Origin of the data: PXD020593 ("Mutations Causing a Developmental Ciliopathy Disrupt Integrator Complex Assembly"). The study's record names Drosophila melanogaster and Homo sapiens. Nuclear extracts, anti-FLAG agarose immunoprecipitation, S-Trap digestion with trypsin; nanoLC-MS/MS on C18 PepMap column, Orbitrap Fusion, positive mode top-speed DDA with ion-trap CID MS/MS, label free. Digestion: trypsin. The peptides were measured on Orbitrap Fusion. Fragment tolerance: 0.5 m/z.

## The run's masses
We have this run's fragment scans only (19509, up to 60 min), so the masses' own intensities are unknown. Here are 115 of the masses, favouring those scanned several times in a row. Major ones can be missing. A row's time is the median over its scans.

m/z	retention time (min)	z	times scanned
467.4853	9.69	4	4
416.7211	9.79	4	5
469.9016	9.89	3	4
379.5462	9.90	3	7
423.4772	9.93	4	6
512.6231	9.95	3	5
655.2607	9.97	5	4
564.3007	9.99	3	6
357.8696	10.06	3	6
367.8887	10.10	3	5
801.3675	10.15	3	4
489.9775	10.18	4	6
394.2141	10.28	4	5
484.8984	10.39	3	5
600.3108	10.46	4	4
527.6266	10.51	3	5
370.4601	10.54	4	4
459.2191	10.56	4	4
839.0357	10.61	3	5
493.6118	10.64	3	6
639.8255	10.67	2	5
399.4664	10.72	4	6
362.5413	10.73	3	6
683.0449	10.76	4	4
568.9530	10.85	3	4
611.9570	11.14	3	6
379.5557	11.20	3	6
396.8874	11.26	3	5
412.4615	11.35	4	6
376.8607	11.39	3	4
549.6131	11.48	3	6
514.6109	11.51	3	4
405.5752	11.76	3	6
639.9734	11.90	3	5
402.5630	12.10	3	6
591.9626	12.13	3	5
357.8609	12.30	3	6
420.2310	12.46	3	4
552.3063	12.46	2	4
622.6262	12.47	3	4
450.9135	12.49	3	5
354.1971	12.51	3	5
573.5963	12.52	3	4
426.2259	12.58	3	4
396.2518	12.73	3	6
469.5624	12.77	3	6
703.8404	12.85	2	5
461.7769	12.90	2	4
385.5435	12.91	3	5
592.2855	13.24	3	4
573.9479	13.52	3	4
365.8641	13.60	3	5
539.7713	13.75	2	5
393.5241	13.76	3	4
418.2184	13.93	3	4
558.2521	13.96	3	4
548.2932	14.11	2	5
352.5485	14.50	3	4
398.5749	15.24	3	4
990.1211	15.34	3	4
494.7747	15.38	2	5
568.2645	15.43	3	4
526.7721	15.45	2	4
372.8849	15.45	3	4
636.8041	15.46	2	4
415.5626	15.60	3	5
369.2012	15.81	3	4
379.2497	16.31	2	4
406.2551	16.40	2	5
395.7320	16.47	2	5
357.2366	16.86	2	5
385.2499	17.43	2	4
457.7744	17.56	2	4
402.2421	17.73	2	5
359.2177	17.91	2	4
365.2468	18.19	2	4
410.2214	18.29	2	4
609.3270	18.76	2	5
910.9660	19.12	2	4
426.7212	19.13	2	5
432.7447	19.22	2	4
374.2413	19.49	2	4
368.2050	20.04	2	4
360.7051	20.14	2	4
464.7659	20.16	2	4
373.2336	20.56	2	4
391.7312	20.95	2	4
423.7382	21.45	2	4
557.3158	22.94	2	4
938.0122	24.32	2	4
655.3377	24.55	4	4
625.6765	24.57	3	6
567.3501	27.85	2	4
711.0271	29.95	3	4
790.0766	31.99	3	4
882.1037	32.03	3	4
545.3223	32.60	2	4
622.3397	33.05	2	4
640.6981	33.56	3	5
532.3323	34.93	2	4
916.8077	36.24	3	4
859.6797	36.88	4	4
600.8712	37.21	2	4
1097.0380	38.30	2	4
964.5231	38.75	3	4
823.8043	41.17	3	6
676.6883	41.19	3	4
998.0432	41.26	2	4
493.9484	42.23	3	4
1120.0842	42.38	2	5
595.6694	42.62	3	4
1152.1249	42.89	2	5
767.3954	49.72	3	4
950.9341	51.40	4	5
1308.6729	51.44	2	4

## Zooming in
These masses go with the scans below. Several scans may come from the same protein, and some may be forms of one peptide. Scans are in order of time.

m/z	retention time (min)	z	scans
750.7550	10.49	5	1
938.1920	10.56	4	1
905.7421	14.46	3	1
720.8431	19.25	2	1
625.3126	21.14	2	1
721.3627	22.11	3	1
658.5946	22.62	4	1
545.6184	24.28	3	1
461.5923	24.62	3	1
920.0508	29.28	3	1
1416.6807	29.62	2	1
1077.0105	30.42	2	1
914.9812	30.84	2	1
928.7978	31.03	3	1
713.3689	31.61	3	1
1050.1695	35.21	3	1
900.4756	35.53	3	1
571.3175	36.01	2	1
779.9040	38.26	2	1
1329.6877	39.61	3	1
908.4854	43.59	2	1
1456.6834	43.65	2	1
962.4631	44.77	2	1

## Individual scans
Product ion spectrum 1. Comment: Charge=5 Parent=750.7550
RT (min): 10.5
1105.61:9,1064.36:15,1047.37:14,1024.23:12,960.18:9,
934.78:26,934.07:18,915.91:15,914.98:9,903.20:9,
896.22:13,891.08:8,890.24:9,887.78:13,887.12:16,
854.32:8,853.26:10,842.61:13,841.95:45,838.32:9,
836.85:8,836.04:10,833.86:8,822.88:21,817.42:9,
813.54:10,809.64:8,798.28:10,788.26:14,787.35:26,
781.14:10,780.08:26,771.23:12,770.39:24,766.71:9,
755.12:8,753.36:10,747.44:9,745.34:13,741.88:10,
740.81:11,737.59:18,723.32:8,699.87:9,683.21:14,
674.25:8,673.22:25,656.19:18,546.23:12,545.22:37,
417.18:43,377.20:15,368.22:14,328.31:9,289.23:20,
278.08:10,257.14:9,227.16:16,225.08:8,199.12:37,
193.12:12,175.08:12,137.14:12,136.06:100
Rank 1: LLQQQHQQQQQQQHHQYQQGYGGYNQQQNR
Match probability: 99%
Close rivals: none found
Source protein: La-related protein 1 (larp, Q9VAW5, Drosophila melanogaster)
Fragment matches:
1105.61:9 [b17(2+)],1064.36:15 [y9],1047.37:14 [y25(3+) or y9-17],1024.23:12 [b16(2+)],960.18:9 [b15(2+)],
934.78:26 [?],934.07:18 [?],915.91:15 [?],914.98:9 [?],903.20:9 [?],
896.22:13 [?],891.08:8 [?],890.24:9 [?],887.78:13 [?],887.12:16 [?],
854.32:8 [?],853.26:10 [?],842.61:13 [?],841.95:45 [b20(3+)],838.32:9 [?],
836.85:8 [?],836.04:10 [?],833.86:8 [?],822.88:21 [b13(2+) or b19(3+)],817.42:9 [?],
813.54:10 [?],809.64:8 [?],798.28:10 [?],788.26:14 [y6+i],787.35:26 [y6],
781.14:10 [?],780.08:26 [?],771.23:12 [?],770.39:24 [?],766.71:9 [?],
755.12:8 [?],753.36:10 [?],747.44:9 [precursor-18(5+)],745.34:13 [?],741.88:10 [?],
740.81:11 [?],737.59:18 [?],723.32:8 [?],699.87:9 [?],683.21:14 [?],
674.25:8 [y5+i],673.22:25 [y5],656.19:18 [?],546.23:12 [y4+i],545.22:37 [y4],
417.18:43 [y3],377.20:15 [?],368.22:14 [?],328.31:9 [?],289.23:20 [y2],
278.08:10 [?],257.14:9 [?],227.16:16 [b2],225.08:8 [?],199.12:37 [a2],
193.12:12 [?],175.08:12 [y1],137.14:12 [?],136.06:100 [imm Y]

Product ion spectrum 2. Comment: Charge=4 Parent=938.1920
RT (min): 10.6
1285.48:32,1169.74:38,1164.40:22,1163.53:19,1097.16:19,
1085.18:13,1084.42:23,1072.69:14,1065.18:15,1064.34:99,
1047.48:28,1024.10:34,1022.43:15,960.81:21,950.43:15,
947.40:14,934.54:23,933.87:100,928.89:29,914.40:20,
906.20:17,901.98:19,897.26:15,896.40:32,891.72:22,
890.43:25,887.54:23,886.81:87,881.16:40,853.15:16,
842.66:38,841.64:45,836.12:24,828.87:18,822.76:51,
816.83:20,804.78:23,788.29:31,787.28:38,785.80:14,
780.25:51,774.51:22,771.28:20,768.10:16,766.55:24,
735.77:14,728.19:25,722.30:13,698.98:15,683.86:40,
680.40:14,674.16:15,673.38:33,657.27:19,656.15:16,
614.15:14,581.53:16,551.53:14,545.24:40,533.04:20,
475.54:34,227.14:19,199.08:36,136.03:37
Same neutral mass as scan 1, in a different charge state and at about the same time. Recurring here: scan 1's b2, b16(2+), b20(3+), y4, y5, y6 and y9.
Rank 1: LLQQQHQQQQQQQHHQYQQGYGGYNQQQNR
Match probability: 90%
Close rivals: none found
Source protein: La-related protein 1 (larp, Q9VAW5, Drosophila melanogaster)
Fragment matches:
1285.48:32 [?],1169.74:38 [b18(2+)],1164.40:22 [?],1163.53:19 [?],1097.16:19 [?],
1085.18:13 [?],1084.42:23 [?],1072.69:14 [?],1065.18:15 [y9+i],1064.34:99 [y9],
1047.48:28 [y9-17 or y25(3+)],1024.10:34 [b16(2+)],1022.43:15 [?],960.81:21 [?],950.43:15 [y7],
947.40:14 [?],934.54:23 [?],933.87:100 [precursor-18(4+)],928.89:29 [?],914.40:20 [?],
906.20:17 [?],901.98:19 [?],897.26:15 [?],896.40:32 [b21(3+)],891.72:22 [b14(2+)],
890.43:25 [?],887.54:23 [?],886.81:87 [?],881.16:40 [?],853.15:16 [?],
842.66:38 [?],841.64:45 [b20(3+)],836.12:24 [?],828.87:18 [?],822.76:51 [b13(2+) or b19(3+)],
816.83:20 [?],804.78:23 [?],788.29:31 [?],787.28:38 [y6],785.80:14 [?],
780.25:51 [b18(3+)],774.51:22 [?],771.28:20 [?],768.10:16 [?],766.55:24 [?],
735.77:14 [?],728.19:25 [?],722.30:13 [?],698.98:15 [?],683.86:40 [?],
680.40:14 [?],674.16:15 [?],673.38:33 [y5],657.27:19 [y16(3+)],656.15:16 [?],
614.15:14 [?],581.53:16 [?],551.53:14 [?],545.24:40 [y4],533.04:20 [y9(2+)],
475.54:34 [?],227.14:19 [b2],199.08:36 [a2],136.03:37 [imm Y]

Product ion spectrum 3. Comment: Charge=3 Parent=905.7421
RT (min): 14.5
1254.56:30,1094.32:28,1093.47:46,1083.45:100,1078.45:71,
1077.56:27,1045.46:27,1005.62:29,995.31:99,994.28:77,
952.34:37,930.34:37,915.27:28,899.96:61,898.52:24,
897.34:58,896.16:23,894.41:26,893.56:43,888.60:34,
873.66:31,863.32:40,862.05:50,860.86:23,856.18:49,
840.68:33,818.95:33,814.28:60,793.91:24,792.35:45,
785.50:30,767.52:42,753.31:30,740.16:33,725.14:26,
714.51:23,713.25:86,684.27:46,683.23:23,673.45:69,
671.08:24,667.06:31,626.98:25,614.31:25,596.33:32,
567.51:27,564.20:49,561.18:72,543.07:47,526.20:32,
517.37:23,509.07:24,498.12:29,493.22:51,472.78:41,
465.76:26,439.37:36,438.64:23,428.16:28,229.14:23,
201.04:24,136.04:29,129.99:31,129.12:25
Rank 1: SSSNNAPSNASSSATVC(cam)VTTNNASSATK
Match probability: 90%
Close rivals: none found
Source protein: La-related protein 1 (larp, Q9VAW5, Drosophila melanogaster)
Fragment matches:
1254.56:30 [?],1094.32:28 [y11+i],1093.47:46 [y11],1083.45:100 [?],1078.45:71 [y22(2+)],
1077.56:27 [?],1045.46:27 [?],1005.62:29 [?],995.31:99 [?],994.28:77 [?],
952.34:37 [?],930.34:37 [b10],915.27:28 [?],899.96:61 [precursor-18(3+)],898.52:24 [?],
897.34:58 [?],896.16:23 [?],894.41:26 [?],893.56:43 [y18(2+)],888.60:34 [?],
873.66:31 [?],863.32:40 [?],862.05:50 [?],860.86:23 [?],856.18:49 [?],
840.68:33 [?],818.95:33 [?],814.28:60 [?],793.91:24 [?],792.35:45 [y8],
785.50:30 [?],767.52:42 [?],753.31:30 [?],740.16:33 [?],725.14:26 [?],
714.51:23 [?],713.25:86 [?],684.27:46 [?],683.23:23 [?],673.45:69 [b15-18(2+)],
671.08:24 [?],667.06:31 [?],626.98:25 [?],614.31:25 [?],596.33:32 [?],
567.51:27 [?],564.20:49 [y6],561.18:72 [b6],543.07:47 [?],526.20:32 [?],
517.37:23 [?],509.07:24 [?],498.12:29 [?],493.22:51 [y5],472.78:41 [?],
465.76:26 [b10(2+)],439.37:36 [?],438.64:23 [?],428.16:28 [?],229.14:23 [?],
201.04:24 [?],136.04:29 [?],129.99:31 [?],129.12:25 [y1-18]

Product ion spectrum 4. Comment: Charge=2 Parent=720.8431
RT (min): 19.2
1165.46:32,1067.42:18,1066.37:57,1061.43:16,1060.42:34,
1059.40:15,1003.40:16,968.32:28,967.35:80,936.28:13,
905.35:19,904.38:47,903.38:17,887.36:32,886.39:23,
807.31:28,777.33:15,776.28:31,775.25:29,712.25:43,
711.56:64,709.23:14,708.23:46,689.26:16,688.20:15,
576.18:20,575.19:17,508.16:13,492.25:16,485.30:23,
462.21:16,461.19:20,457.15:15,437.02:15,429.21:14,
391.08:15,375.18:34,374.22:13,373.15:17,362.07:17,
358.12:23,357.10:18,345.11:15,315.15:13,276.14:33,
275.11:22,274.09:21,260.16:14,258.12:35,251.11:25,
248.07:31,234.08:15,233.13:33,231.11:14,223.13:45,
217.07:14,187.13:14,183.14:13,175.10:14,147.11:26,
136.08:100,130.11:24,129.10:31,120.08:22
Rank 1: QFVVC(cam)VSETSER
Match probability: 99%
Close rivals: none found
Source protein: MAU2 chromatid cohesion factor homolog (Mau2, Q9VFC0, Drosophila melanogaster)
Fragment matches:
1165.46:32 [y10],1067.42:18 [y9+i],1066.37:57 [y9],1061.43:16 [?],1060.42:34 [?],
1059.40:15 [?],1003.40:16 [?],968.32:28 [y8+i],967.35:80 [y8],936.28:13 [?],
905.35:19 [?],904.38:47 [?],903.38:17 [?],887.36:32 [?],886.39:23 [?],
807.31:28 [y7],777.33:15 [?],776.28:31 [?],775.25:29 [?],712.25:43 [?],
711.56:64 [precursor-18(2+)],709.23:14 [y6+i],708.23:46 [y6],689.26:16 [?],688.20:15 [?],
576.18:20 [?],575.19:17 [?],508.16:13 [?],492.25:16 [y4],485.30:23 [?],
462.21:16 [?],461.19:20 [?],457.15:15 [b4-17],437.02:15 [?],429.21:14 [?],
391.08:15 [y3],375.18:34 [b3],374.22:13 [?],373.15:17 [y3-18],362.07:17 [?],
358.12:23 [b3-17],357.10:18 [b3-18],345.11:15 [?],315.15:13 [?],276.14:33 [b2],
275.11:22 [?],274.09:21 [?],260.16:14 [?],258.12:35 [b2-18],251.11:25 [?],
248.07:31 [a2],234.08:15 [?],233.13:33 [?],231.11:14 [?],223.13:45 [?],
217.07:14 [?],187.13:14 [?],183.14:13 [?],175.10:14 [y1],147.11:26 [?],
136.08:100 [?],130.11:24 [?],129.10:31 [?],120.08:22 [imm F]

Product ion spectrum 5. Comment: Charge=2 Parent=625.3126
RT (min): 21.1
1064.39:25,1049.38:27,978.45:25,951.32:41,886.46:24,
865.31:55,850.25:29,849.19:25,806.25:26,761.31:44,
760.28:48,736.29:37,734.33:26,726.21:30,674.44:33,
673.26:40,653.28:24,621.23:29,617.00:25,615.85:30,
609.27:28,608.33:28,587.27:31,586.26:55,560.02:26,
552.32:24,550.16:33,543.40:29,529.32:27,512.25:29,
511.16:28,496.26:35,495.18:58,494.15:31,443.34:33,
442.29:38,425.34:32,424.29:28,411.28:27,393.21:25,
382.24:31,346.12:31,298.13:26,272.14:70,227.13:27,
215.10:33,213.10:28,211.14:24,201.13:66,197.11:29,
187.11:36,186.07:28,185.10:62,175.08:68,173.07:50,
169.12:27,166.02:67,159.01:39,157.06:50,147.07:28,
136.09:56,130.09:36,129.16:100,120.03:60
Rank 1: SLALEDAGNGFR
Match probability: 99%
Close rivals: none found
Source protein: La-related protein 1 (larp, Q9VAW5, Drosophila melanogaster)
Fragment matches:
1064.39:25 [?],1049.38:27 [y10],978.45:25 [y9],951.32:41 [?],886.46:24 [?],
865.31:55 [y8],850.25:29 [?],849.19:25 [?],806.25:26 [?],761.31:44 [?],
760.28:48 [?],736.29:37 [y7],734.33:26 [?],726.21:30 [?],674.44:33 [?],
673.26:40 [?],653.28:24 [?],621.23:29 [y6],617.00:25 [?],615.85:30 [?],
609.27:28 [?],608.33:28 [?],587.27:31 [?],586.26:55 [?],560.02:26 [?],
552.32:24 [?],550.16:33 [y5],543.40:29 [?],529.32:27 [?],512.25:29 [?],
511.16:28 [?],496.26:35 [?],495.18:58 [?],494.15:31 [?],443.34:33 [?],
442.29:38 [?],425.34:32 [?],424.29:28 [y8-18(2+)],411.28:27 [?],393.21:25 [?],
382.24:31 [?],346.12:31 [?],298.13:26 [?],272.14:70 [b3],227.13:27 [?],
215.10:33 [?],213.10:28 [?],211.14:24 [?],201.13:66 [b2],197.11:29 [?],
187.11:36 [?],186.07:28 [?],185.10:62 [?],175.08:68 [y1],173.07:50 [a2],
169.12:27 [?],166.02:67 [?],159.01:39 [?],157.06:50 [y1-18],147.07:28 [?],
136.09:56 [?],130.09:36 [?],129.16:100 [?],120.03:60 [imm F]

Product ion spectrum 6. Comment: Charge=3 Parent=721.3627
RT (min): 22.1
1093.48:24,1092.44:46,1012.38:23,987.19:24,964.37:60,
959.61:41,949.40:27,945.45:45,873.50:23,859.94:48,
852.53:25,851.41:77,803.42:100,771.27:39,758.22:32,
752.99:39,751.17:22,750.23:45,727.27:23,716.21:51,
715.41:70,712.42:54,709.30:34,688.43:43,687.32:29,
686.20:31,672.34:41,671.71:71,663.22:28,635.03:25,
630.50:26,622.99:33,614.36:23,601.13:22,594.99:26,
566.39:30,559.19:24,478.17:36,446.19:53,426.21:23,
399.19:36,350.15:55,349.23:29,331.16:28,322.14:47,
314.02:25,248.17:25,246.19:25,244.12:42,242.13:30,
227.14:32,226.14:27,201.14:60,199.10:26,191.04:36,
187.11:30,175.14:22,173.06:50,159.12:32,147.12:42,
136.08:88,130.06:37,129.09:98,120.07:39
Rank 1: QDSLLTEDESVEEKLPTTK
Match probability: 99%
Close rivals: none found
Source protein: RE52507p (Incenp, Q8IGP7, Drosophila melanogaster)
Fragment matches:
1093.48:24 [?],1092.44:46 [?],1012.38:23 [?],987.19:24 [?],964.37:60 [?],
959.61:41 [?],949.40:27 [b17-17(2+) or b17-18(2+)],945.45:45 [y8],873.50:23 [?],859.94:48 [y15(2+)],
852.53:25 [?],851.41:77 [?],803.42:100 [y14(2+)],771.27:39 [?],758.22:32 [?],
752.99:39 [y13(2+)],751.17:22 [?],750.23:45 [?],727.27:23 [?],716.21:51 [?],
715.41:70 [precursor-18(3+)],712.42:54 [?],709.30:34 [?],688.43:43 [y12(2+)],687.32:29 [?],
686.20:31 [?],672.34:41 [?],671.71:71 [?],663.22:28 [?],635.03:25 [?],
630.50:26 [?],622.99:33 [?],614.36:23 [?],601.13:22 [?],594.99:26 [?],
566.39:30 [y10(2+)],559.19:24 [y5],478.17:36 [?],446.19:53 [y4],426.21:23 [b4-18],
399.19:36 [?],350.15:55 [?],349.23:29 [y3],331.16:28 [b3 or y3-18],322.14:47 [?],
314.02:25 [b3-17],248.17:25 [y2],246.19:25 [?],244.12:42 [b2],242.13:30 [?],
227.14:32 [?],226.14:27 [b2-18],201.14:60 [?],199.10:26 [?],191.04:36 [?],
187.11:30 [?],175.14:22 [y3(2+)],173.06:50 [?],159.12:32 [?],147.12:42 [y1],
136.08:88 [?],130.06:37 [?],129.09:98 [y1-18],120.07:39 [?]

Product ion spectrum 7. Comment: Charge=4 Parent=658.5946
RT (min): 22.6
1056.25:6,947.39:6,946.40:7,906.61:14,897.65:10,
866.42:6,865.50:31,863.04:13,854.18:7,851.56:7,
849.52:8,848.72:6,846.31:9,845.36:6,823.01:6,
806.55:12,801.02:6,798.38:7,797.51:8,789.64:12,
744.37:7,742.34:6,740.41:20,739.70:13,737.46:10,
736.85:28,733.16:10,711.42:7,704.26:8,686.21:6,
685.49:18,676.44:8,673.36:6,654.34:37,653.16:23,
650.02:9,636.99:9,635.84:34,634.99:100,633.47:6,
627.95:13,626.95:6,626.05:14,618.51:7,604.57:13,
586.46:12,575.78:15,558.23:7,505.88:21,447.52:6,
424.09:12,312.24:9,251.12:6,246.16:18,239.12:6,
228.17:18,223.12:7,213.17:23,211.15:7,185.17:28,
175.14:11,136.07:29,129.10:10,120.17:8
Rank 1: HTANPPVEAHVGWLLDTVEHRPR
Match probability: 90%
Close rivals: none found
Source protein: La-related protein 1 (larp, Q9VAW5, Drosophila melanogaster)
Fragment matches:
1056.25:6 [y18(2+)],947.39:6 [?],946.40:7 [?],906.61:14 [?],897.65:10 [?],
866.42:6 [?],865.50:31 [?],863.04:13 [?],854.18:7 [?],851.56:7 [?],
849.52:8 [?],848.72:6 [?],846.31:9 [b8],845.36:6 [?],823.01:6 [?],
806.55:12 [?],801.02:6 [?],798.38:7 [?],797.51:8 [?],789.64:12 [y13(2+)],
744.37:7 [?],742.34:6 [?],740.41:20 [?],739.70:13 [y12(2+)],737.46:10 [?],
736.85:28 [y19(3+)],733.16:10 [?],711.42:7 [y11(2+)],704.26:8 [?],686.21:6 [?],
685.49:18 [?],676.44:8 [y5-18],673.36:6 [?],654.34:37 [precursor-18(4+)],653.16:23 [?],
650.02:9 [?],636.99:9 [?],635.84:34 [?],634.99:100 [?],633.47:6 [?],
627.95:13 [?],626.95:6 [?],626.05:14 [?],618.51:7 [?],604.57:13 [?],
586.46:12 [?],575.78:15 [?],558.23:7 [?],505.88:21 [?],447.52:6 [?],
424.09:12 [b4],312.24:9 [?],251.12:6 [?],246.16:18 [?],239.12:6 [b2],
228.17:18 [?],223.12:7 [?],213.17:23 [?],211.15:7 [a2],185.17:28 [?],
175.14:11 [y1],136.07:29 [?],129.10:10 [?],120.17:8 [b2(2+)]

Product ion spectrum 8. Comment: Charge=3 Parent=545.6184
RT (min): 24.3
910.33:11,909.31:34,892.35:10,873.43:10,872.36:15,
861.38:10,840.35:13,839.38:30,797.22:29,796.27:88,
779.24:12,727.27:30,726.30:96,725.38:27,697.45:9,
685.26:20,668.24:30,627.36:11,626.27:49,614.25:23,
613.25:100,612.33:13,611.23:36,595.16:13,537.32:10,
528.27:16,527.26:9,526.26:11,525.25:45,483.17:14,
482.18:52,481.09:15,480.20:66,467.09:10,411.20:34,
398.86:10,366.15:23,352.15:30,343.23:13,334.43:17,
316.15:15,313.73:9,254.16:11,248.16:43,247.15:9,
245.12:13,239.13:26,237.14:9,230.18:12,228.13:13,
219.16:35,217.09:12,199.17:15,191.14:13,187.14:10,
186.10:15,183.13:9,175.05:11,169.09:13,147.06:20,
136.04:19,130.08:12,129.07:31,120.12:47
Rank 1: THLQMGQILMAYTK
Match probability: 99%
Close rivals: none found
Source protein: MAU2 chromatid cohesion factor homolog (Mau2, Q9VFC0, Drosophila melanogaster)
Fragment matches:
910.33:11 [b8+i],909.31:34 [b8],892.35:10 [?],873.43:10 [?],872.36:15 [?],
861.38:10 [?],840.35:13 [y7+i],839.38:30 [y7],797.22:29 [b7+i],796.27:88 [b7],
779.24:12 [?],727.27:30 [y6+i],726.30:96 [y6],725.38:27 [?],697.45:9 [?],
685.26:20 [?],668.24:30 [b6],627.36:11 [?],626.27:49 [?],614.25:23 [y5+i],
613.25:100 [y5],612.33:13 [b5+i],611.23:36 [b5],595.16:13 [?],537.32:10 [?],
528.27:16 [?],527.26:9 [?],526.26:11 [?],525.25:45 [?],483.17:14 [y4+i],
482.18:52 [y4],481.09:15 [b4+i],480.20:66 [b4],467.09:10 [?],411.20:34 [y3],
398.86:10 [b7(2+)],366.15:23 [?],352.15:30 [b3],343.23:13 [?],334.43:17 [?],
316.15:15 [?],313.73:9 [?],254.16:11 [?],248.16:43 [y2],247.15:9 [?],
245.12:13 [?],239.13:26 [b2],237.14:9 [?],230.18:12 [?],228.13:13 [?],
219.16:35 [?],217.09:12 [?],199.17:15 [?],191.14:13 [?],187.14:10 [?],
186.10:15 [?],183.13:9 [?],175.05:11 [?],169.09:13 [?],147.06:20 [y1],
136.04:19 [imm Y],130.08:12 [?],129.07:31 [y1-18],120.12:47 [b2(2+)]

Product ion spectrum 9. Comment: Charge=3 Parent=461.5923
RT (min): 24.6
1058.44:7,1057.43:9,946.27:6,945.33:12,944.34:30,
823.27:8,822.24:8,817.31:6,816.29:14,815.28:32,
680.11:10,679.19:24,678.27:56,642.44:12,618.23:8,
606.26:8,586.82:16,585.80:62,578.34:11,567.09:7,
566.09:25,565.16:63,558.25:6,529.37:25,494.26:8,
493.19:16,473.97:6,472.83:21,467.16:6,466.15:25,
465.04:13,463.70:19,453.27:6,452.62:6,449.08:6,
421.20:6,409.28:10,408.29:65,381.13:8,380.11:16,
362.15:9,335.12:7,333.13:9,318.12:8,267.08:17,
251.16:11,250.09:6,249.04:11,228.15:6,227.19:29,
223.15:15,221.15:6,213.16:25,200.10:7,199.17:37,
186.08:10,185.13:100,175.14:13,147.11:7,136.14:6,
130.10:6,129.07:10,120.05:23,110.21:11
Rank 1: VILLEHIVMC(cam)R
Match probability: 99%
Close rivals: none found
Source protein: MAU2 chromatid cohesion factor homolog (Mau2, Q9VFC0, Drosophila melanogaster)
Fragment matches:
1058.44:7 [y8+i],1057.43:9 [y8],946.27:6 [?],945.33:12 [y7+i],944.34:30 [y7],
823.27:8 [?],822.24:8 [?],817.31:6 [?],816.29:14 [y6+i],815.28:32 [y6],
680.11:10 [?],679.19:24 [y5+i],678.27:56 [y5],642.44:12 [y10(2+)],618.23:8 [?],
606.26:8 [?],586.82:16 [?],585.80:62 [y9(2+)],578.34:11 [?],567.09:7 [?],
566.09:25 [y4+i],565.16:63 [y4],558.25:6 [?],529.37:25 [y8(2+)],494.26:8 [?],
493.19:16 [?],473.97:6 [?],472.83:21 [y7(2+)],467.16:6 [y3+i],466.15:25 [y3],
465.04:13 [?],463.70:19 [y7-18(2+)],453.27:6 [?],452.62:6 [?],449.08:6 [y3-17],
421.20:6 [b4-18],409.28:10 [?],408.29:65 [y6(2+)],381.13:8 [?],380.11:16 [?],
362.15:9 [?],335.12:7 [y2],333.13:9 [?],318.12:8 [y2-17],267.08:17 [?],
251.16:11 [?],250.09:6 [?],249.04:11 [?],228.15:6 [?],227.19:29 [?],
223.15:15 [?],221.15:6 [?],213.16:25 [b2],200.10:7 [?],199.17:37 [?],
186.08:10 [?],185.13:100 [a2],175.14:13 [y1],147.11:7 [?],136.14:6 [?],
130.10:6 [?],129.07:10 [?],120.05:23 [?],110.21:11 [?]

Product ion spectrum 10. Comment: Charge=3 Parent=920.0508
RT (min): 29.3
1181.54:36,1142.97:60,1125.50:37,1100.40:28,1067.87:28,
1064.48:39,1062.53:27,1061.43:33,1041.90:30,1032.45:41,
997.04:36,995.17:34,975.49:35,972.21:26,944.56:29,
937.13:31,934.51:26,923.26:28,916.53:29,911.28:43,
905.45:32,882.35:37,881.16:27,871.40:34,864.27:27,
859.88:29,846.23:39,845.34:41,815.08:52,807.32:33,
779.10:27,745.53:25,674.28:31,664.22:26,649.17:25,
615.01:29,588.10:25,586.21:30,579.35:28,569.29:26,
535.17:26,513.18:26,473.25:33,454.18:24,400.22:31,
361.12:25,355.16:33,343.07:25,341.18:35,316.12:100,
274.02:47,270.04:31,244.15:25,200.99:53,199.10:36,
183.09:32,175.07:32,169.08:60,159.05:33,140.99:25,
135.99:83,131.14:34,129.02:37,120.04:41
Rank 1: LC(cam)SLYENDC(cam)IFDKFEC(cam)C(cam)WNGK
Match probability: 99%
Close rivals: none found
Source protein: Protein phosphatase PP2A 55 kDa regulatory subunit (tws, P36872, Drosophila melanogaster)
Fragment matches:
1181.54:36 [?],1142.97:60 [y17(2+)],1125.50:37 [?],1100.40:28 [y8],1067.87:28 [?],
1064.48:39 [?],1062.53:27 [?],1061.43:33 [y16(2+)],1041.90:30 [?],1032.45:41 [?],
997.04:36 [y15(2+)],995.17:34 [?],975.49:35 [?],972.21:26 [?],944.56:29 [?],
937.13:31 [?],934.51:26 [?],923.26:28 [?],916.53:29 [?],911.28:43 [?],
905.45:32 [?],882.35:37 [y13(2+)],881.16:27 [?],871.40:34 [?],864.27:27 [?],
859.88:29 [?],846.23:39 [?],845.34:41 [?],815.08:52 [?],807.32:33 [?],
779.10:27 [?],745.53:25 [?],674.28:31 [?],664.22:26 [y5],649.17:25 [?],
615.01:29 [y9(2+)],588.10:25 [?],586.21:30 [?],579.35:28 [?],569.29:26 [?],
535.17:26 [?],513.18:26 [?],473.25:33 [?],454.18:24 [?],400.22:31 [?],
361.12:25 [b3],355.16:33 [?],343.07:25 [b3-18],341.18:35 [?],316.12:100 [?],
274.02:47 [b2],270.04:31 [?],244.15:25 [?],200.99:53 [?],199.10:36 [?],
183.09:32 [?],175.07:32 [?],169.08:60 [?],159.05:33 [imm W],140.99:25 [?],
135.99:83 [imm Y],131.14:34 [?],129.02:37 [y1-18],120.04:41 [imm F]

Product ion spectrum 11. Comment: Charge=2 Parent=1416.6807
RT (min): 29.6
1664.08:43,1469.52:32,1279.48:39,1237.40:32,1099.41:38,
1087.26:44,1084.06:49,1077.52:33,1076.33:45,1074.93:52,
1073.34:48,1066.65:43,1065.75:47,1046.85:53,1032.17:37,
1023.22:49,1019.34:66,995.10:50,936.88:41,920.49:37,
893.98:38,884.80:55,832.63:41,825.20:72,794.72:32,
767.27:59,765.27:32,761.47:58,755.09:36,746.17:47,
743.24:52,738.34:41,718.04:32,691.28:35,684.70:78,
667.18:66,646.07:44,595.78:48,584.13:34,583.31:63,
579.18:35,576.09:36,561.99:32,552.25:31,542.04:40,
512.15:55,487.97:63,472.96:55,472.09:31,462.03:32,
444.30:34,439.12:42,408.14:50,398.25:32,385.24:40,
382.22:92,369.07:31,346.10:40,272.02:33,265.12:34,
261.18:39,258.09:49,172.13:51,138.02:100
Rank 1: SWSEEAAAAEAAGESPIVGSVSLAQTGEK
Match probability: 90%
Close rivals: none found
Source protein: La-related protein 1 (larp, Q9VAW5, Drosophila melanogaster)
Fragment matches:
1664.08:43 [?],1469.52:32 [?],1279.48:39 [?],1237.40:32 [?],1099.41:38 [?],
1087.26:44 [?],1084.06:49 [?],1077.52:33 [y11+i],1076.33:45 [y11],1074.93:52 [?],
1073.34:48 [?],1066.65:43 [?],1065.75:47 [?],1046.85:53 [?],1032.17:37 [b10],
1023.22:49 [?],1019.34:66 [y10],995.10:50 [?],936.88:41 [?],920.49:37 [?],
893.98:38 [?],884.80:55 [?],832.63:41 [?],825.20:72 [?],794.72:32 [?],
767.27:59 [?],765.27:32 [?],761.47:58 [?],755.09:36 [?],746.17:47 [y7],
743.24:52 [b7-18],738.34:41 [?],718.04:32 [?],691.28:35 [?],684.70:78 [?],
667.18:66 [?],646.07:44 [?],595.78:48 [?],584.13:34 [?],583.31:63 [?],
579.18:35 [?],576.09:36 [?],561.99:32 [y5],552.25:31 [?],542.04:40 [?],
512.15:55 [?],487.97:63 [?],472.96:55 [?],472.09:31 [b4-18],462.03:32 [?],
444.30:34 [?],439.12:42 [?],408.14:50 [?],398.25:32 [?],385.24:40 [?],
382.22:92 [?],369.07:31 [?],346.10:40 [?],272.02:33 [?],265.12:34 [?],
261.18:39 [?],258.09:49 [?],172.13:51 [?],138.02:100 [?]

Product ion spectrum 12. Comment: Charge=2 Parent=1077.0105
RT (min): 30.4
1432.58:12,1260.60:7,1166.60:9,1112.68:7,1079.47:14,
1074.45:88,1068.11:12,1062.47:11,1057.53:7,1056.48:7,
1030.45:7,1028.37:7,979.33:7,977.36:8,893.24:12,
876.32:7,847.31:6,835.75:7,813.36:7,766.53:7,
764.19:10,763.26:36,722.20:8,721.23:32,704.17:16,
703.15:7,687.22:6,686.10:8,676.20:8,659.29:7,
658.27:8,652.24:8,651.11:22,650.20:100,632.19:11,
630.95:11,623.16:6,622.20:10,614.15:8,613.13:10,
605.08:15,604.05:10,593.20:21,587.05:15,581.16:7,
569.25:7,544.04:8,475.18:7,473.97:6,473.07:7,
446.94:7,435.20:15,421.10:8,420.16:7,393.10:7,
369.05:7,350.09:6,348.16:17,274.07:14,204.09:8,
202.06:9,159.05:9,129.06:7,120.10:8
Rank 1: ASDFSNVGDWPTLIGGTSGSGK
Match probability: 99%
Close rivals: none found
Source protein: La-related protein 1 (larp, Q9VAW5, Drosophila melanogaster)
Fragment matches:
1432.58:12 [y15],1260.60:7 [y13],1166.60:9 [?],1112.68:7 [?],1079.47:14 [b10],
1074.45:88 [y12],1068.11:12 [precursor-18(2+)],1062.47:11 [b10-17],1057.53:7 [y12-17],1056.48:7 [y12-18],
1030.45:7 [?],1028.37:7 [?],979.33:7 [?],977.36:8 [y11],893.24:12 [b9],
876.32:7 [?],847.31:6 [?],835.75:7 [?],813.36:7 [?],766.53:7 [y16(2+)],
764.19:10 [y9+i],763.26:36 [y9],722.20:8 [b7+i],721.23:32 [b7],704.17:16 [b7-17],
703.15:7 [b7-18],687.22:6 [?],686.10:8 [?],676.20:8 [?],659.29:7 [?],
658.27:8 [?],652.24:8 [?],651.11:22 [y8+i],650.20:100 [y8],632.19:11 [y8-18],
630.95:11 [y13(2+)],623.16:6 [?],622.20:10 [b6],614.15:8 [?],613.13:10 [?],
605.08:15 [b6-17],604.05:10 [b6-18],593.20:21 [y7],587.05:15 [?],581.16:7 [?],
569.25:7 [?],544.04:8 [?],475.18:7 [?],473.97:6 [?],473.07:7 [?],
446.94:7 [?],435.20:15 [y5],421.10:8 [b4],420.16:7 [?],393.10:7 [a4],
369.05:7 [?],350.09:6 [?],348.16:17 [y4],274.07:14 [b3],204.09:8 [y2],
202.06:9 [?],159.05:9 [?],129.06:7 [y1-18],120.10:8 [imm F]

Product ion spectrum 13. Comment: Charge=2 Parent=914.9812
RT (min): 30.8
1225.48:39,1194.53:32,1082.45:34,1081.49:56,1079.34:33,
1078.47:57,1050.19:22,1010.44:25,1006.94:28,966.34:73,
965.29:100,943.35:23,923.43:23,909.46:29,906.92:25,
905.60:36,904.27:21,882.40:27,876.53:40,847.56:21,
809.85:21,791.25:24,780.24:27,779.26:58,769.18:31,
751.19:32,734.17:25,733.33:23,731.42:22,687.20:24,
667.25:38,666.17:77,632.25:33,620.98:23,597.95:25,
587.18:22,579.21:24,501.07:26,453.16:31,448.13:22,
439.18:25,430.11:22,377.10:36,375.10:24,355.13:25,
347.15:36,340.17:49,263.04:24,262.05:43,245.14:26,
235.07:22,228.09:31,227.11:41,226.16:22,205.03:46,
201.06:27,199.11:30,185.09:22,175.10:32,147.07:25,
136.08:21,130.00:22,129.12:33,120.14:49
Rank 1: FDTASLLAQLHLQTDR
Match probability: 99%
Close rivals: none found
Source protein: MAU2 chromatid cohesion factor homolog (Mau2, Q9VFC0, Drosophila melanogaster)
Fragment matches:
1225.48:39 [?],1194.53:32 [y10],1082.45:34 [y9+i],1081.49:56 [y9],1079.34:33 [?],
1078.47:57 [?],1050.19:22 [?],1010.44:25 [y8],1006.94:28 [?],966.34:73 [?],
965.29:100 [?],943.35:23 [?],923.43:23 [?],909.46:29 [?],906.92:25 [?],
905.60:36 [precursor-18(2+)],904.27:21 [?],882.40:27 [y7],876.53:40 [?],847.56:21 [?],
809.85:21 [?],791.25:24 [?],780.24:27 [?],779.26:58 [?],769.18:31 [y6],
751.19:32 [?],734.17:25 [?],733.33:23 [y13(2+)],731.42:22 [?],687.20:24 [?],
667.25:38 [?],666.17:77 [?],632.25:33 [y5],620.98:23 [?],597.95:25 [y10(2+)],
587.18:22 [?],579.21:24 [?],501.07:26 [y4-18],453.16:31 [?],448.13:22 [?],
439.18:25 [?],430.11:22 [?],377.10:36 [?],375.10:24 [?],355.13:25 [?],
347.15:36 [?],340.17:49 [?],263.04:24 [?],262.05:43 [?],245.14:26 [b2-18],
235.07:22 [a2],228.09:31 [?],227.11:41 [?],226.16:22 [?],205.03:46 [?],
201.06:27 [?],199.11:30 [?],185.09:22 [?],175.10:32 [y1],147.07:25 [?],
136.08:21 [?],130.00:22 [?],129.12:33 [?],120.14:49 [?]

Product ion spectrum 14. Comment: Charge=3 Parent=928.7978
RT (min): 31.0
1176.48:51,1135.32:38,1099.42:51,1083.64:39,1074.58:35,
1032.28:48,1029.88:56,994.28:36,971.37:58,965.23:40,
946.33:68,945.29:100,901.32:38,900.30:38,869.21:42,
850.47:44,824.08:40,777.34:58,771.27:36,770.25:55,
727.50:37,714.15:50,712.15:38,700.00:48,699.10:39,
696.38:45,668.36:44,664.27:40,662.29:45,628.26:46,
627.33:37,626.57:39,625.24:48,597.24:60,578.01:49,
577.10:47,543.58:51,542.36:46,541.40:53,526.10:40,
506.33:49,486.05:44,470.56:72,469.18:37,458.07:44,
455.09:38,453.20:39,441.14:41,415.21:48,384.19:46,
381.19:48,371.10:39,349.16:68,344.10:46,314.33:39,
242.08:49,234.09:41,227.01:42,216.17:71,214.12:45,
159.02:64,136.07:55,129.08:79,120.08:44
Rank 1: SQQAAAAAAVAAAAVAVAN(deam)GSSPASNAGVDSK
Match probability: 90%
Close rivals: none found
Source protein: Transcription factor cwo (cwo, Q9VGZ5, Drosophila melanogaster)
Fragment matches:
1176.48:51 [y13],1135.32:38 [?],1099.42:51 [?],1083.64:39 [?],1074.58:35 [?],
1032.28:48 [y11],1029.88:56 [?],994.28:36 [?],971.37:58 [?],965.23:40 [?],
946.33:68 [y10+i],945.29:100 [y10],901.32:38 [?],900.30:38 [?],869.21:42 [?],
850.47:44 [?],824.08:40 [?],777.34:58 [y8],771.27:36 [b9+i],770.25:55 [b9],
727.50:37 [?],714.15:50 [?],712.15:38 [b17(2+)],700.00:48 [?],699.10:39 [?],
696.38:45 [?],668.36:44 [?],664.27:40 [?],662.29:45 [b16(2+)],628.26:46 [b7],
627.33:37 [?],626.57:39 [?],625.24:48 [?],597.24:60 [?],578.01:49 [?],
577.10:47 [?],543.58:51 [?],542.36:46 [?],541.40:53 [?],526.10:40 [?],
506.33:49 [?],486.05:44 [b5],470.56:72 [?],469.18:37 [?],458.07:44 [?],
455.09:38 [?],453.20:39 [?],441.14:41 [?],415.21:48 [b4],384.19:46 [?],
381.19:48 [?],371.10:39 [?],349.16:68 [y3],344.10:46 [b3],314.33:39 [?],
242.08:49 [?],234.09:41 [y2],227.01:42 [?],216.17:71 [b2],214.12:45 [?],
159.02:64 [?],136.07:55 [?],129.08:79 [y1-18],120.08:44 [?]

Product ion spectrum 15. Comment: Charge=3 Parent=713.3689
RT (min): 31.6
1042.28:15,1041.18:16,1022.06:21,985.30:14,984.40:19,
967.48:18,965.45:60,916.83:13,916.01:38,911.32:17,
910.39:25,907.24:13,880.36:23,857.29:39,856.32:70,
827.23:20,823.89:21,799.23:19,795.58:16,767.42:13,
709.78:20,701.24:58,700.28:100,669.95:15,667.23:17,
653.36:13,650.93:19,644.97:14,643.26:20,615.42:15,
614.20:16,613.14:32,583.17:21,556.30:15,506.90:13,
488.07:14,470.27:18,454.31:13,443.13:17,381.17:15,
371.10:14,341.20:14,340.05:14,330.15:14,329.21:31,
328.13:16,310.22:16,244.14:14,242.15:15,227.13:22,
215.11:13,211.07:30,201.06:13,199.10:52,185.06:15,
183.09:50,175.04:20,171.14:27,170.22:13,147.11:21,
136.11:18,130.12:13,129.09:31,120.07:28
Rank 1: VVEPEINEMLQGVGSLNPGR
Match probability: 99%
Close rivals: none found
Source protein: La-related protein 1 (larp, Q9VAW5, Drosophila melanogaster)
Fragment matches:
1042.28:15 [?],1041.18:16 [?],1022.06:21 [?],985.30:14 [y10+i],984.40:19 [y10],
967.48:18 [y10-17],965.45:60 [?],916.83:13 [?],916.01:38 [?],911.32:17 [b8+i],
910.39:25 [b8],907.24:13 [?],880.36:23 [?],857.29:39 [y9+i],856.32:70 [y9],
827.23:20 [?],823.89:21 [?],799.23:19 [y8],795.58:16 [?],767.42:13 [?],
709.78:20 [?],701.24:58 [y7+i],700.28:100 [y7],669.95:15 [?],667.23:17 [b6],
653.36:13 [?],650.93:19 [?],644.97:14 [?],643.26:20 [y6],615.42:15 [?],
614.20:16 [?],613.14:32 [?],583.17:21 [?],556.30:15 [y5],506.90:13 [?],
488.07:14 [?],470.27:18 [?],454.31:13 [?],443.13:17 [y4],381.17:15 [?],
371.10:14 [?],341.20:14 [?],340.05:14 [?],330.15:14 [?],329.21:31 [y3],
328.13:16 [b3],310.22:16 [?],244.14:14 [?],242.15:15 [?],227.13:22 [?],
215.11:13 [?],211.07:30 [?],201.06:13 [?],199.10:52 [b2],185.06:15 [?],
183.09:50 [?],175.04:20 [y1],171.14:27 [a2],170.22:13 [?],147.11:21 [?],
136.11:18 [?],130.12:13 [?],129.09:31 [?],120.07:28 [?]

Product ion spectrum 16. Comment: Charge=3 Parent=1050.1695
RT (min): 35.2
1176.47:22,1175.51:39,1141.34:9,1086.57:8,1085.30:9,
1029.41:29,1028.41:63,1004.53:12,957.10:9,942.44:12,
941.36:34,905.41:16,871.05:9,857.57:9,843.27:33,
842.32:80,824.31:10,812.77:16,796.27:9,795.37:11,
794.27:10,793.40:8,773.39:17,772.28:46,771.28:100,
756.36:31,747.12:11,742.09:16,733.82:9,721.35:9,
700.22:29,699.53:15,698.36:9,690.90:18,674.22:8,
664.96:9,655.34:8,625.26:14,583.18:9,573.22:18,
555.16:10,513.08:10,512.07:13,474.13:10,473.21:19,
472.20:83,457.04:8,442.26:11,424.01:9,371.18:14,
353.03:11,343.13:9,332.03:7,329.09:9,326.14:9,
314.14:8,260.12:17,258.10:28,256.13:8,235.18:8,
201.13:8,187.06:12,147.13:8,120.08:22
Rank 1: GEAIAMQSHC(cam)PTDIIDSFFSVAPTTPDLK
Match probability: 99%
Close rivals: none found
Source protein: RE52507p (Incenp, Q8IGP7, Drosophila melanogaster)
Fragment matches:
1176.47:22 [y11+i],1175.51:39 [y11],1141.34:9 [?],1086.57:8 [?],1085.30:9 [b10],
1029.41:29 [y10+i],1028.41:63 [y10],1004.53:12 [?],957.10:9 [?],942.44:12 [y9+i],
941.36:34 [y9],905.41:16 [?],871.05:9 [?],857.57:9 [?],843.27:33 [y8+i],
842.32:80 [y8],824.31:10 [?],812.77:16 [b15(2+)],796.27:9 [?],795.37:11 [?],
794.27:10 [?],793.40:8 [?],773.39:17 [?],772.28:46 [y7+i],771.28:100 [y7],
756.36:31 [b14(2+)],747.12:11 [?],742.09:16 [?],733.82:9 [?],721.35:9 [?],
700.22:29 [?],699.53:15 [?],698.36:9 [?],690.90:18 [?],674.22:8 [y6],
664.96:9 [?],655.34:8 [?],625.26:14 [?],583.18:9 [?],573.22:18 [y5 or b6],
555.16:10 [b6-18 or y5-18],513.08:10 [?],512.07:13 [?],474.13:10 [?],473.21:19 [y4+i],
472.20:83 [y4],457.04:8 [?],442.26:11 [b5],424.01:9 [?],371.18:14 [b4],
353.03:11 [b4-18],343.13:9 [a4],332.03:7 [?],329.09:9 [?],326.14:9 [?],
314.14:8 [?],260.12:17 [y2],258.10:28 [b3],256.13:8 [?],235.18:8 [?],
201.13:8 [?],187.06:12 [b2],147.13:8 [y1],120.08:22 [imm F]

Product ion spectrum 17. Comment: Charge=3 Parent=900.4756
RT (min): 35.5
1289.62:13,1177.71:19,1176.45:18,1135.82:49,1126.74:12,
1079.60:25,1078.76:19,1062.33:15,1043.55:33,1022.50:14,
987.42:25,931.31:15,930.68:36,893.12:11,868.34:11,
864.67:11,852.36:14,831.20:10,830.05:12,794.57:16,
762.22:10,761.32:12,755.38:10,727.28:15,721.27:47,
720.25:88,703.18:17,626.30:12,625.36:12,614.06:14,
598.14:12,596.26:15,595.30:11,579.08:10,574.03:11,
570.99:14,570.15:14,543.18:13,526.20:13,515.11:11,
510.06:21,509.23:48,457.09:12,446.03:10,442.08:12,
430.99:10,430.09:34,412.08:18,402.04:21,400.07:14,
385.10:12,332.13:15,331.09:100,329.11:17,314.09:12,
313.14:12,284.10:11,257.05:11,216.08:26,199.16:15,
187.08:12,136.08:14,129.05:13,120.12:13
Rank 1: TNDVLALLNSAGQIIDNNIPNPHQK
Match probability: 99%
Close rivals: none found
Source protein: MAU2 chromatid cohesion factor homolog (Mau2, Q9VFC0, Drosophila melanogaster)
Fragment matches:
1289.62:13 [y11],1177.71:19 [?],1176.45:18 [y10],1135.82:49 [y21(2+)],1126.74:12 [?],
1079.60:25 [?],1078.76:19 [?],1062.33:15 [?],1043.55:33 [y19(2+)],1022.50:14 [?],
987.42:25 [y18(2+)],931.31:15 [?],930.68:36 [y17(2+)],893.12:11 [?],868.34:11 [?],
864.67:11 [?],852.36:14 [?],831.20:10 [?],830.05:12 [y15(2+)],794.57:16 [y14(2+)],
762.22:10 [?],761.32:12 [?],755.38:10 [?],727.28:15 [b7],721.27:47 [y6+i],
720.25:88 [y6],703.18:17 [?],626.30:12 [?],625.36:12 [?],614.06:14 [?],
598.14:12 [?],596.26:15 [b6-18],595.30:11 [?],579.08:10 [?],574.03:11 [?],
570.99:14 [?],570.15:14 [?],543.18:13 [b5],526.20:13 [b5-17],515.11:11 [?],
510.06:21 [y4+i],509.23:48 [y4],457.09:12 [?],446.03:10 [?],442.08:12 [?],
430.99:10 [b4+i],430.09:34 [b4],412.08:18 [y3 or b4-18],402.04:21 [?],400.07:14 [?],
385.10:12 [?],332.13:15 [?],331.09:100 [b3],329.11:17 [?],314.09:12 [?],
313.14:12 [?],284.10:11 [?],257.05:11 [y2-18],216.08:26 [b2],199.16:15 [?],
187.08:12 [?],136.08:14 [?],129.05:13 [y1-18],120.12:13 [?]

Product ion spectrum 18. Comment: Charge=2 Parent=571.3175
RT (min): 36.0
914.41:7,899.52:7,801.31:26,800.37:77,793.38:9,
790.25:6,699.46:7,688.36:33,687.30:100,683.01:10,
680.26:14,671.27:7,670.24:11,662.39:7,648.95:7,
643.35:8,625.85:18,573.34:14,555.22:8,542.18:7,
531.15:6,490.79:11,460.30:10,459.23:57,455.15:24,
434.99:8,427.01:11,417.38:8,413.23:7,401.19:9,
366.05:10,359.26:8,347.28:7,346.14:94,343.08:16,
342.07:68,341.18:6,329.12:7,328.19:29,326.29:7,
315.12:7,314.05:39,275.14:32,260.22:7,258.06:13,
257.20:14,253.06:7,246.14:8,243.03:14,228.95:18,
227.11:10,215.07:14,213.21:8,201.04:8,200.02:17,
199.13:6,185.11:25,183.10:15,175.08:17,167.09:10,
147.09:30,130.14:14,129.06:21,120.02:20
Rank 1: (pyro)-QMVLDLIAQK
Match probability: 99%
Close rivals: none found
Source protein: EG:EG0003.2 protein (Fbgn0014870;psi protein) (Psi, O96828, Drosophila melanogaster)
Fragment matches:
914.41:7 [?],899.52:7 [y8],801.31:26 [y7+i],800.37:77 [y7],793.38:9 [?],
790.25:6 [?],699.46:7 [?],688.36:33 [y6+i],687.30:100 [y6],683.01:10 [?],
680.26:14 [?],671.27:7 [?],670.24:11 [?],662.39:7 [?],648.95:7 [?],
643.35:8 [?],625.85:18 [?],573.34:14 [?],555.22:8 [y5-17],542.18:7 [a5],
531.15:6 [?],490.79:11 [?],460.30:10 [y4+i],459.23:57 [y4],455.15:24 [b4],
434.99:8 [?],427.01:11 [?],417.38:8 [?],413.23:7 [?],401.19:9 [?],
366.05:10 [?],359.26:8 [?],347.28:7 [?],346.14:94 [y3],343.08:16 [?],
342.07:68 [b3],341.18:6 [?],329.12:7 [?],328.19:29 [y3-18],326.29:7 [?],
315.12:7 [?],314.05:39 [a3],275.14:32 [y2],260.22:7 [?],258.06:13 [?],
257.20:14 [?],253.06:7 [?],246.14:8 [?],243.03:14 [b2],228.95:18 [?],
227.11:10 [?],215.07:14 [a2],213.21:8 [?],201.04:8 [?],200.02:17 [?],
199.13:6 [?],185.11:25 [?],183.10:15 [?],175.08:17 [?],167.09:10 [?],
147.09:30 [y1],130.14:14 [?],129.06:21 [y1-18],120.02:20 [?]

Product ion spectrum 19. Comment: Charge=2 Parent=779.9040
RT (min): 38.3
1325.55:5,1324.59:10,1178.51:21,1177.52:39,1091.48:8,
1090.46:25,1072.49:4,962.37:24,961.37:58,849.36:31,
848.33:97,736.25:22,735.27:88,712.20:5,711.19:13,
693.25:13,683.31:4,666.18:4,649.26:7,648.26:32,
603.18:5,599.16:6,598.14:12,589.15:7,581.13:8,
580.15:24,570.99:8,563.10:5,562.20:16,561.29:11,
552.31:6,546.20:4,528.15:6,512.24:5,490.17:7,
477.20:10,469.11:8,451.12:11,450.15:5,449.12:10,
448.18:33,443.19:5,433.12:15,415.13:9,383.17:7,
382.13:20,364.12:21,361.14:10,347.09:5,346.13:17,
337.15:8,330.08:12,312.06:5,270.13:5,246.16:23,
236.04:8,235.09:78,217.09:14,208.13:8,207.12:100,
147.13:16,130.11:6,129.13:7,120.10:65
Rank 1: SFFSEIISSISDVK
Match probability: 99%
Close rivals: none found
Source protein: Protein phosphatase PP2A 55 kDa regulatory subunit (tws, P36872, Drosophila melanogaster) (or a close relative)
Fragment matches:
1325.55:5 [y12+i],1324.59:10 [y12],1178.51:21 [y11+i],1177.52:39 [y11],1091.48:8 [y10+i],
1090.46:25 [y10],1072.49:4 [y10-18],962.37:24 [y9+i],961.37:58 [y9],849.36:31 [y8+i],
848.33:97 [y8],736.25:22 [y7+i],735.27:88 [y7],712.20:5 [b6+i],711.19:13 [b6],
693.25:13 [b6-18],683.31:4 [a6],666.18:4 [?],649.26:7 [y6+i],648.26:32 [y6],
603.18:5 [?],599.16:6 [b5+i],598.14:12 [b5],589.15:7 [y11(2+)],581.13:8 [?],
580.15:24 [b5-18],570.99:8 [?],563.10:5 [?],562.20:16 [?],561.29:11 [y5],
552.31:6 [?],546.20:4 [?],528.15:6 [?],512.24:5 [?],490.17:7 [?],
477.20:10 [?],469.11:8 [b4],451.12:11 [b4-18],450.15:5 [?],449.12:10 [y4+i],
448.18:33 [y4],443.19:5 [?],433.12:15 [?],415.13:9 [?],383.17:7 [b3+i],
382.13:20 [b3],364.12:21 [b3-18],361.14:10 [y3],347.09:5 [?],346.13:17 [?],
337.15:8 [?],330.08:12 [?],312.06:5 [?],270.13:5 [?],246.16:23 [y2],
236.04:8 [?],235.09:78 [b2],217.09:14 [b2-18],208.13:8 [?],207.12:100 [a2],
147.13:16 [y1],130.11:6 [?],129.13:7 [y1-18],120.10:65 [imm F]

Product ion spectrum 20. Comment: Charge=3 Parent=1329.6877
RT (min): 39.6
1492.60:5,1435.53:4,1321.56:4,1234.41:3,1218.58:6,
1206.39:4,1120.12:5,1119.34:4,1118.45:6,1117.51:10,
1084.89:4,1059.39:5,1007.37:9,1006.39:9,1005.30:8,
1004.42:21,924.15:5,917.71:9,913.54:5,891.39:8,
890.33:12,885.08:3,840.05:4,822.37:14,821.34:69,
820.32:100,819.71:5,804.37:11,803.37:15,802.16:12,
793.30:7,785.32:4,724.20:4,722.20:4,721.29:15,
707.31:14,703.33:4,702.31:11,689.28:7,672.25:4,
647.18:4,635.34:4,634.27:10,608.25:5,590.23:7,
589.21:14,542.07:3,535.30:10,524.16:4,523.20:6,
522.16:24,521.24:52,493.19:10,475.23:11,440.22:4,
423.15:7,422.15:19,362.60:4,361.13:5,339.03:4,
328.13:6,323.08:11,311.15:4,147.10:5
Rank 1: SVLPPQVVPPPPPFEEDLDETLVGDTTLNSTLNNTLK
Match probability: 90%
Close rivals: none found
Source protein: La-related protein 1 (larp, Q9VAW5, Drosophila melanogaster)
Fragment matches:
1492.60:5 [?],1435.53:4 [?],1321.56:4 [?],1234.41:3 [?],1218.58:6 [y11],
1206.39:4 [?],1120.12:5 [?],1119.34:4 [?],1118.45:6 [y10+i],1117.51:10 [y10],
1084.89:4 [?],1059.39:5 [?],1007.37:9 [?],1006.39:9 [?],1005.30:8 [y9+i],
1004.42:21 [y9],924.15:5 [?],917.71:9 [?],913.54:5 [?],891.39:8 [y8+i],
890.33:12 [y8],885.08:3 [?],840.05:4 [?],822.37:14 [?],821.34:69 [?],
820.32:100 [b8],819.71:5 [?],804.37:11 [?],803.37:15 [y7],802.16:12 [?],
793.30:7 [?],785.32:4 [y7-18],724.20:4 [?],722.20:4 [b7+i],721.29:15 [b7],
707.31:14 [?],703.33:4 [?],702.31:11 [y6],689.28:7 [?],672.25:4 [?],
647.18:4 [?],635.34:4 [?],634.27:10 [?],608.25:5 [?],590.23:7 [?],
589.21:14 [y5],542.07:3 [?],535.30:10 [?],524.16:4 [?],523.20:6 [?],
522.16:24 [?],521.24:52 [?],493.19:10 [?],475.23:11 [y4],440.22:4 [?],
423.15:7 [?],422.15:19 [?],362.60:4 [?],361.13:5 [y3],339.03:4 [?],
328.13:6 [?],323.08:11 [?],311.15:4 [?],147.10:5 [y1]

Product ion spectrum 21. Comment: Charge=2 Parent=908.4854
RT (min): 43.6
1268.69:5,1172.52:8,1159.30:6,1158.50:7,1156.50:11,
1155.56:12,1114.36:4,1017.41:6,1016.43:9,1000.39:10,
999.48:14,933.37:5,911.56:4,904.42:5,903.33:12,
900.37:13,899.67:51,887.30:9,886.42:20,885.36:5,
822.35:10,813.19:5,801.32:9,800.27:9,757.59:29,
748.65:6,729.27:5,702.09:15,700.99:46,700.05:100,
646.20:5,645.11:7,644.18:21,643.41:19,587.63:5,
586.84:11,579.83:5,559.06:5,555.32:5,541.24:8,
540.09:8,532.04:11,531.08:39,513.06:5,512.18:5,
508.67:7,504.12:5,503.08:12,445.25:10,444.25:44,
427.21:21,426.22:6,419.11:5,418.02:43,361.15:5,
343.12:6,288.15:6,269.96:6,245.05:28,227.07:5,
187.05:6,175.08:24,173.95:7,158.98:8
Rank 1: (ac)-MEDILGVLGSLSDLRR
Match probability: 99%
Close rivals: none found
Source protein: RE52507p (Incenp, Q8IGP7, Drosophila melanogaster)
Fragment matches:
1268.69:5 [y12-17],1172.52:8 [y11],1159.30:6 [?],1158.50:7 [?],1156.50:11 [y11-17+i],
1155.56:12 [y11-17],1114.36:4 [?],1017.41:6 [y9+i],1016.43:9 [y9],1000.39:10 [y9-17+i],
999.48:14 [y9-17],933.37:5 [?],911.56:4 [?],904.42:5 [y8+i],903.33:12 [y8],
900.37:13 [precursor-17(2+)],899.67:51 [precursor-18(2+)],887.30:9 [y8-17+i],886.42:20 [y8-17],885.36:5 [?],
822.35:10 [y15(2+)],813.19:5 [?],801.32:9 [?],800.27:9 [b7],757.59:29 [y14(2+)],
748.65:6 [?],729.27:5 [?],702.09:15 [?],700.99:46 [?],700.05:100 [y13(2+)],
646.20:5 [?],645.11:7 [b5+i],644.18:21 [b5],643.41:19 [y12(2+)],587.63:5 [?],
586.84:11 [y11(2+)],579.83:5 [?],559.06:5 [?],555.32:5 [?],541.24:8 [y4-18],
540.09:8 [?],532.04:11 [b4+i],531.08:39 [b4],513.06:5 [?],512.18:5 [?],
508.67:7 [y9(2+)],504.12:5 [?],503.08:12 [a4],445.25:10 [y3+i],444.25:44 [y3],
427.21:21 [y3-17],426.22:6 [y3-18],419.11:5 [b3+i],418.02:43 [b3],361.15:5 [?],
343.12:6 [?],288.15:6 [?],269.96:6 [?],245.05:28 [?],227.07:5 [?],
187.05:6 [?],175.08:24 [y1],173.95:7 [b1],158.98:8 [?]

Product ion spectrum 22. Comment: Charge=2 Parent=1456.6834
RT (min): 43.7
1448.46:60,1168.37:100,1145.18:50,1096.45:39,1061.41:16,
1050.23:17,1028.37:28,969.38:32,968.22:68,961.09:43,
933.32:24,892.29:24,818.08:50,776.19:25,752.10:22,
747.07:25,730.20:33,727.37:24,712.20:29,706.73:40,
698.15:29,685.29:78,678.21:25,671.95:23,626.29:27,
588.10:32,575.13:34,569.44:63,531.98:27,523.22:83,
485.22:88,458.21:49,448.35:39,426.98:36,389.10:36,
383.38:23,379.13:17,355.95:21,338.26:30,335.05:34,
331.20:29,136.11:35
Rank 1: (ac)-SASTSTSTAASQDAC(cam)YISLLGLAEYFR
Match probability: 60%
Close rivals: none found
Source protein: MAU2 chromatid cohesion factor homolog (Mau2, Q9VFC0, Drosophila melanogaster), if the peptide is right
Fragment matches:
1448.46:60 [?],1168.37:100 [?],1145.18:50 [?],1096.45:39 [?],1061.41:16 [?],
1050.23:17 [?],1028.37:28 [?],969.38:32 [?],968.22:68 [?],961.09:43 [?],
933.32:24 [?],892.29:24 [?],818.08:50 [?],776.19:25 [?],752.10:22 [?],
747.07:25 [?],730.20:33 [?],727.37:24 [?],712.20:29 [?],706.73:40 [?],
698.15:29 [?],685.29:78 [y5],678.21:25 [?],671.95:23 [?],626.29:27 [?],
588.10:32 [?],575.13:34 [?],569.44:63 [?],531.98:27 [?],523.22:83 [?],
485.22:88 [y3],458.21:49 [b5-18],448.35:39 [?],426.98:36 [?],389.10:36 [b4],
383.38:23 [?],379.13:17 [?],355.95:21 [?],338.26:30 [?],335.05:34 [?],
331.20:29 [?],136.11:35 [imm Y]

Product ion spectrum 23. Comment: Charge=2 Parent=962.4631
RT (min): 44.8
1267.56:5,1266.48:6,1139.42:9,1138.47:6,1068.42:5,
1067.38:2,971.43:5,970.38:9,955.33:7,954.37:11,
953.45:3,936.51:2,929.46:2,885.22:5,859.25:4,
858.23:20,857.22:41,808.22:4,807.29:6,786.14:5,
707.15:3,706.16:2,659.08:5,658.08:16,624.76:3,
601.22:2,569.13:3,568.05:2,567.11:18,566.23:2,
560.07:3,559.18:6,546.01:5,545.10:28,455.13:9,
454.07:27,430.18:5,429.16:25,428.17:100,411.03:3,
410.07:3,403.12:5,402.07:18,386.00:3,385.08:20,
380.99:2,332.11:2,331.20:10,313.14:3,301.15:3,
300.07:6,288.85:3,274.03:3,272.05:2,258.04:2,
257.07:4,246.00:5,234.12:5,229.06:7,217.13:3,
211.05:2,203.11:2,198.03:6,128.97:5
Rank 1: C(pyrocam)IQC(cam)LQALFTFMPPSK
Match probability: 70%
Close rivals: none found
Source protein: MAU2 chromatid cohesion factor homolog (Mau2, Q9VFC0, Drosophila melanogaster), if the peptide is right
Fragment matches:
1267.56:5 [y11+i],1266.48:6 [y11],1139.42:9 [?],1138.47:6 [y10],1068.42:5 [?],
1067.38:2 [y9],971.43:5 [b8+i],970.38:9 [b8],955.33:7 [y8+i],954.37:11 [y8],
953.45:3 [?],936.51:2 [?],929.46:2 [?],885.22:5 [?],859.25:4 [?],
858.23:20 [b7+i],857.22:41 [b7],808.22:4 [?],807.29:6 [y7],786.14:5 [b6],
707.15:3 [?],706.16:2 [y6],659.08:5 [b5+i],658.08:16 [b5],624.76:3 [?],
601.22:2 [?],569.13:3 [?],568.05:2 [?],567.11:18 [?],566.23:2 [?],
560.07:3 [y5+i],559.18:6 [y5],546.01:5 [b4+i],545.10:28 [b4],455.13:9 [?],
454.07:27 [?],430.18:5 [?],429.16:25 [y4+i],428.17:100 [y4],411.03:3 [?],
410.07:3 [y4-18],403.12:5 [?],402.07:18 [?],386.00:3 [b3+i],385.08:20 [b3],
380.99:2 [?],332.11:2 [?],331.20:10 [y3],313.14:3 [y3-18],301.15:3 [?],
300.07:6 [?],288.85:3 [?],274.03:3 [?],272.05:2 [?],258.04:2 [?],
257.07:4 [b2],246.00:5 [?],234.12:5 [y2],229.06:7 [a2],217.13:3 [?],
211.05:2 [?],203.11:2 [?],198.03:6 [?],128.97:5 [y1-18]

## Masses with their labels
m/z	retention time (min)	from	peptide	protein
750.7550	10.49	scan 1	LLQQQHQQQQQQQHHQYQQGYGGYNQQQNR	larp
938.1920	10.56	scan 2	LLQQQHQQQQQQQHHQYQQGYGGYNQQQNR	larp
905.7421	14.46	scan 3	SSSNNAPSNASSSATVC(cam)VTTNNASSATK	larp
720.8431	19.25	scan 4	QFVVC(cam)VSETSER	Mau2
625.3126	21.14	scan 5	SLALEDAGNGFR	larp
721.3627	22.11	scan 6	QDSLLTEDESVEEKLPTTK	Incenp
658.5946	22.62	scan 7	HTANPPVEAHVGWLLDTVEHRPR	larp
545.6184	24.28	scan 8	THLQMGQILMAYTK	Mau2
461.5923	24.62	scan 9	VILLEHIVMC(cam)R	Mau2
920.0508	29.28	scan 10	LC(cam)SLYENDC(cam)IFDKFEC(cam)C(cam)WNGK	tws
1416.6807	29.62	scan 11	SWSEEAAAAEAAGESPIVGSVSLAQTGEK	larp
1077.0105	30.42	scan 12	ASDFSNVGDWPTLIGGTSGSGK	larp
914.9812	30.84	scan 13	FDTASLLAQLHLQTDR	Mau2
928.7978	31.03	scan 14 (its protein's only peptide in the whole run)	SQQAAAAAAVAAAAVAVAN(deam)GSSPASNAGVDSK	cwo (rests on one peptide)
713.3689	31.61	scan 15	VVEPEINEMLQGVGSLNPGR	larp
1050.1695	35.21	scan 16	GEAIAMQSHC(cam)PTDIIDSFFSVAPTTPDLK	Incenp
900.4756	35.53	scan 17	TNDVLALLNSAGQIIDNNIPNPHQK	Mau2
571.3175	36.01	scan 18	(pyro)-QMVLDLIAQK	Psi
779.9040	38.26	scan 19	SFFSEIISSISDVK	tws (or a close relative)
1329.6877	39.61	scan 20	SVLPPQVVPPPPPFEEDLDETLVGDTTLNSTLNNTLK	larp
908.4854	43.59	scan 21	(ac)-MEDILGVLGSLSDLRR	Incenp
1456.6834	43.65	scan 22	(ac)-SASTSTSTAASQDAC(cam)YISLLGLAEYFR (uncertain)	Mau2, if the peptide is right
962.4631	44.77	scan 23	C(pyrocam)IQC(cam)LQALFTFMPPSK (uncertain)	Mau2, if the peptide is right

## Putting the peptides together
- Scans 1, 2, 3, 5, 7, 11, 12, 15 and 20: 8 peptides of La-related protein 1 (larp, Q9VAW5, Drosophila melanogaster). These scans cover residues 69-97, 404-425, 1013-1040, 1213-1249, 1276-1298, 1394-1405, 1484-1503 and 1541-1570 of its 1673 residues.
- Scans 4, 8, 9, 13 and 17: 5 peptides of MAU2 chromatid cohesion factor homolog (Mau2, Q9VFC0, Drosophila melanogaster). These scans cover residues 58-71, 97-112, 192-216, 331-341 and 397-408 of its 632 residues. Scans 22 and 23 may belong here too.
- Scans 6, 16 and 21: 3 peptides of RE52507p (Incenp, Q8IGP7, Drosophila melanogaster). These scans cover residues 27-42, 426-444 and 722-750 of its 781 residues.
- Scans 10 and 19: 2 peptides of Protein phosphatase PP2A 55 kDa regulatory subunit (tws, P36872, Drosophila melanogaster). These scans cover residues 332-345 and 386-406 of its 499 residues. 1 of the peptides could also come from a close relative.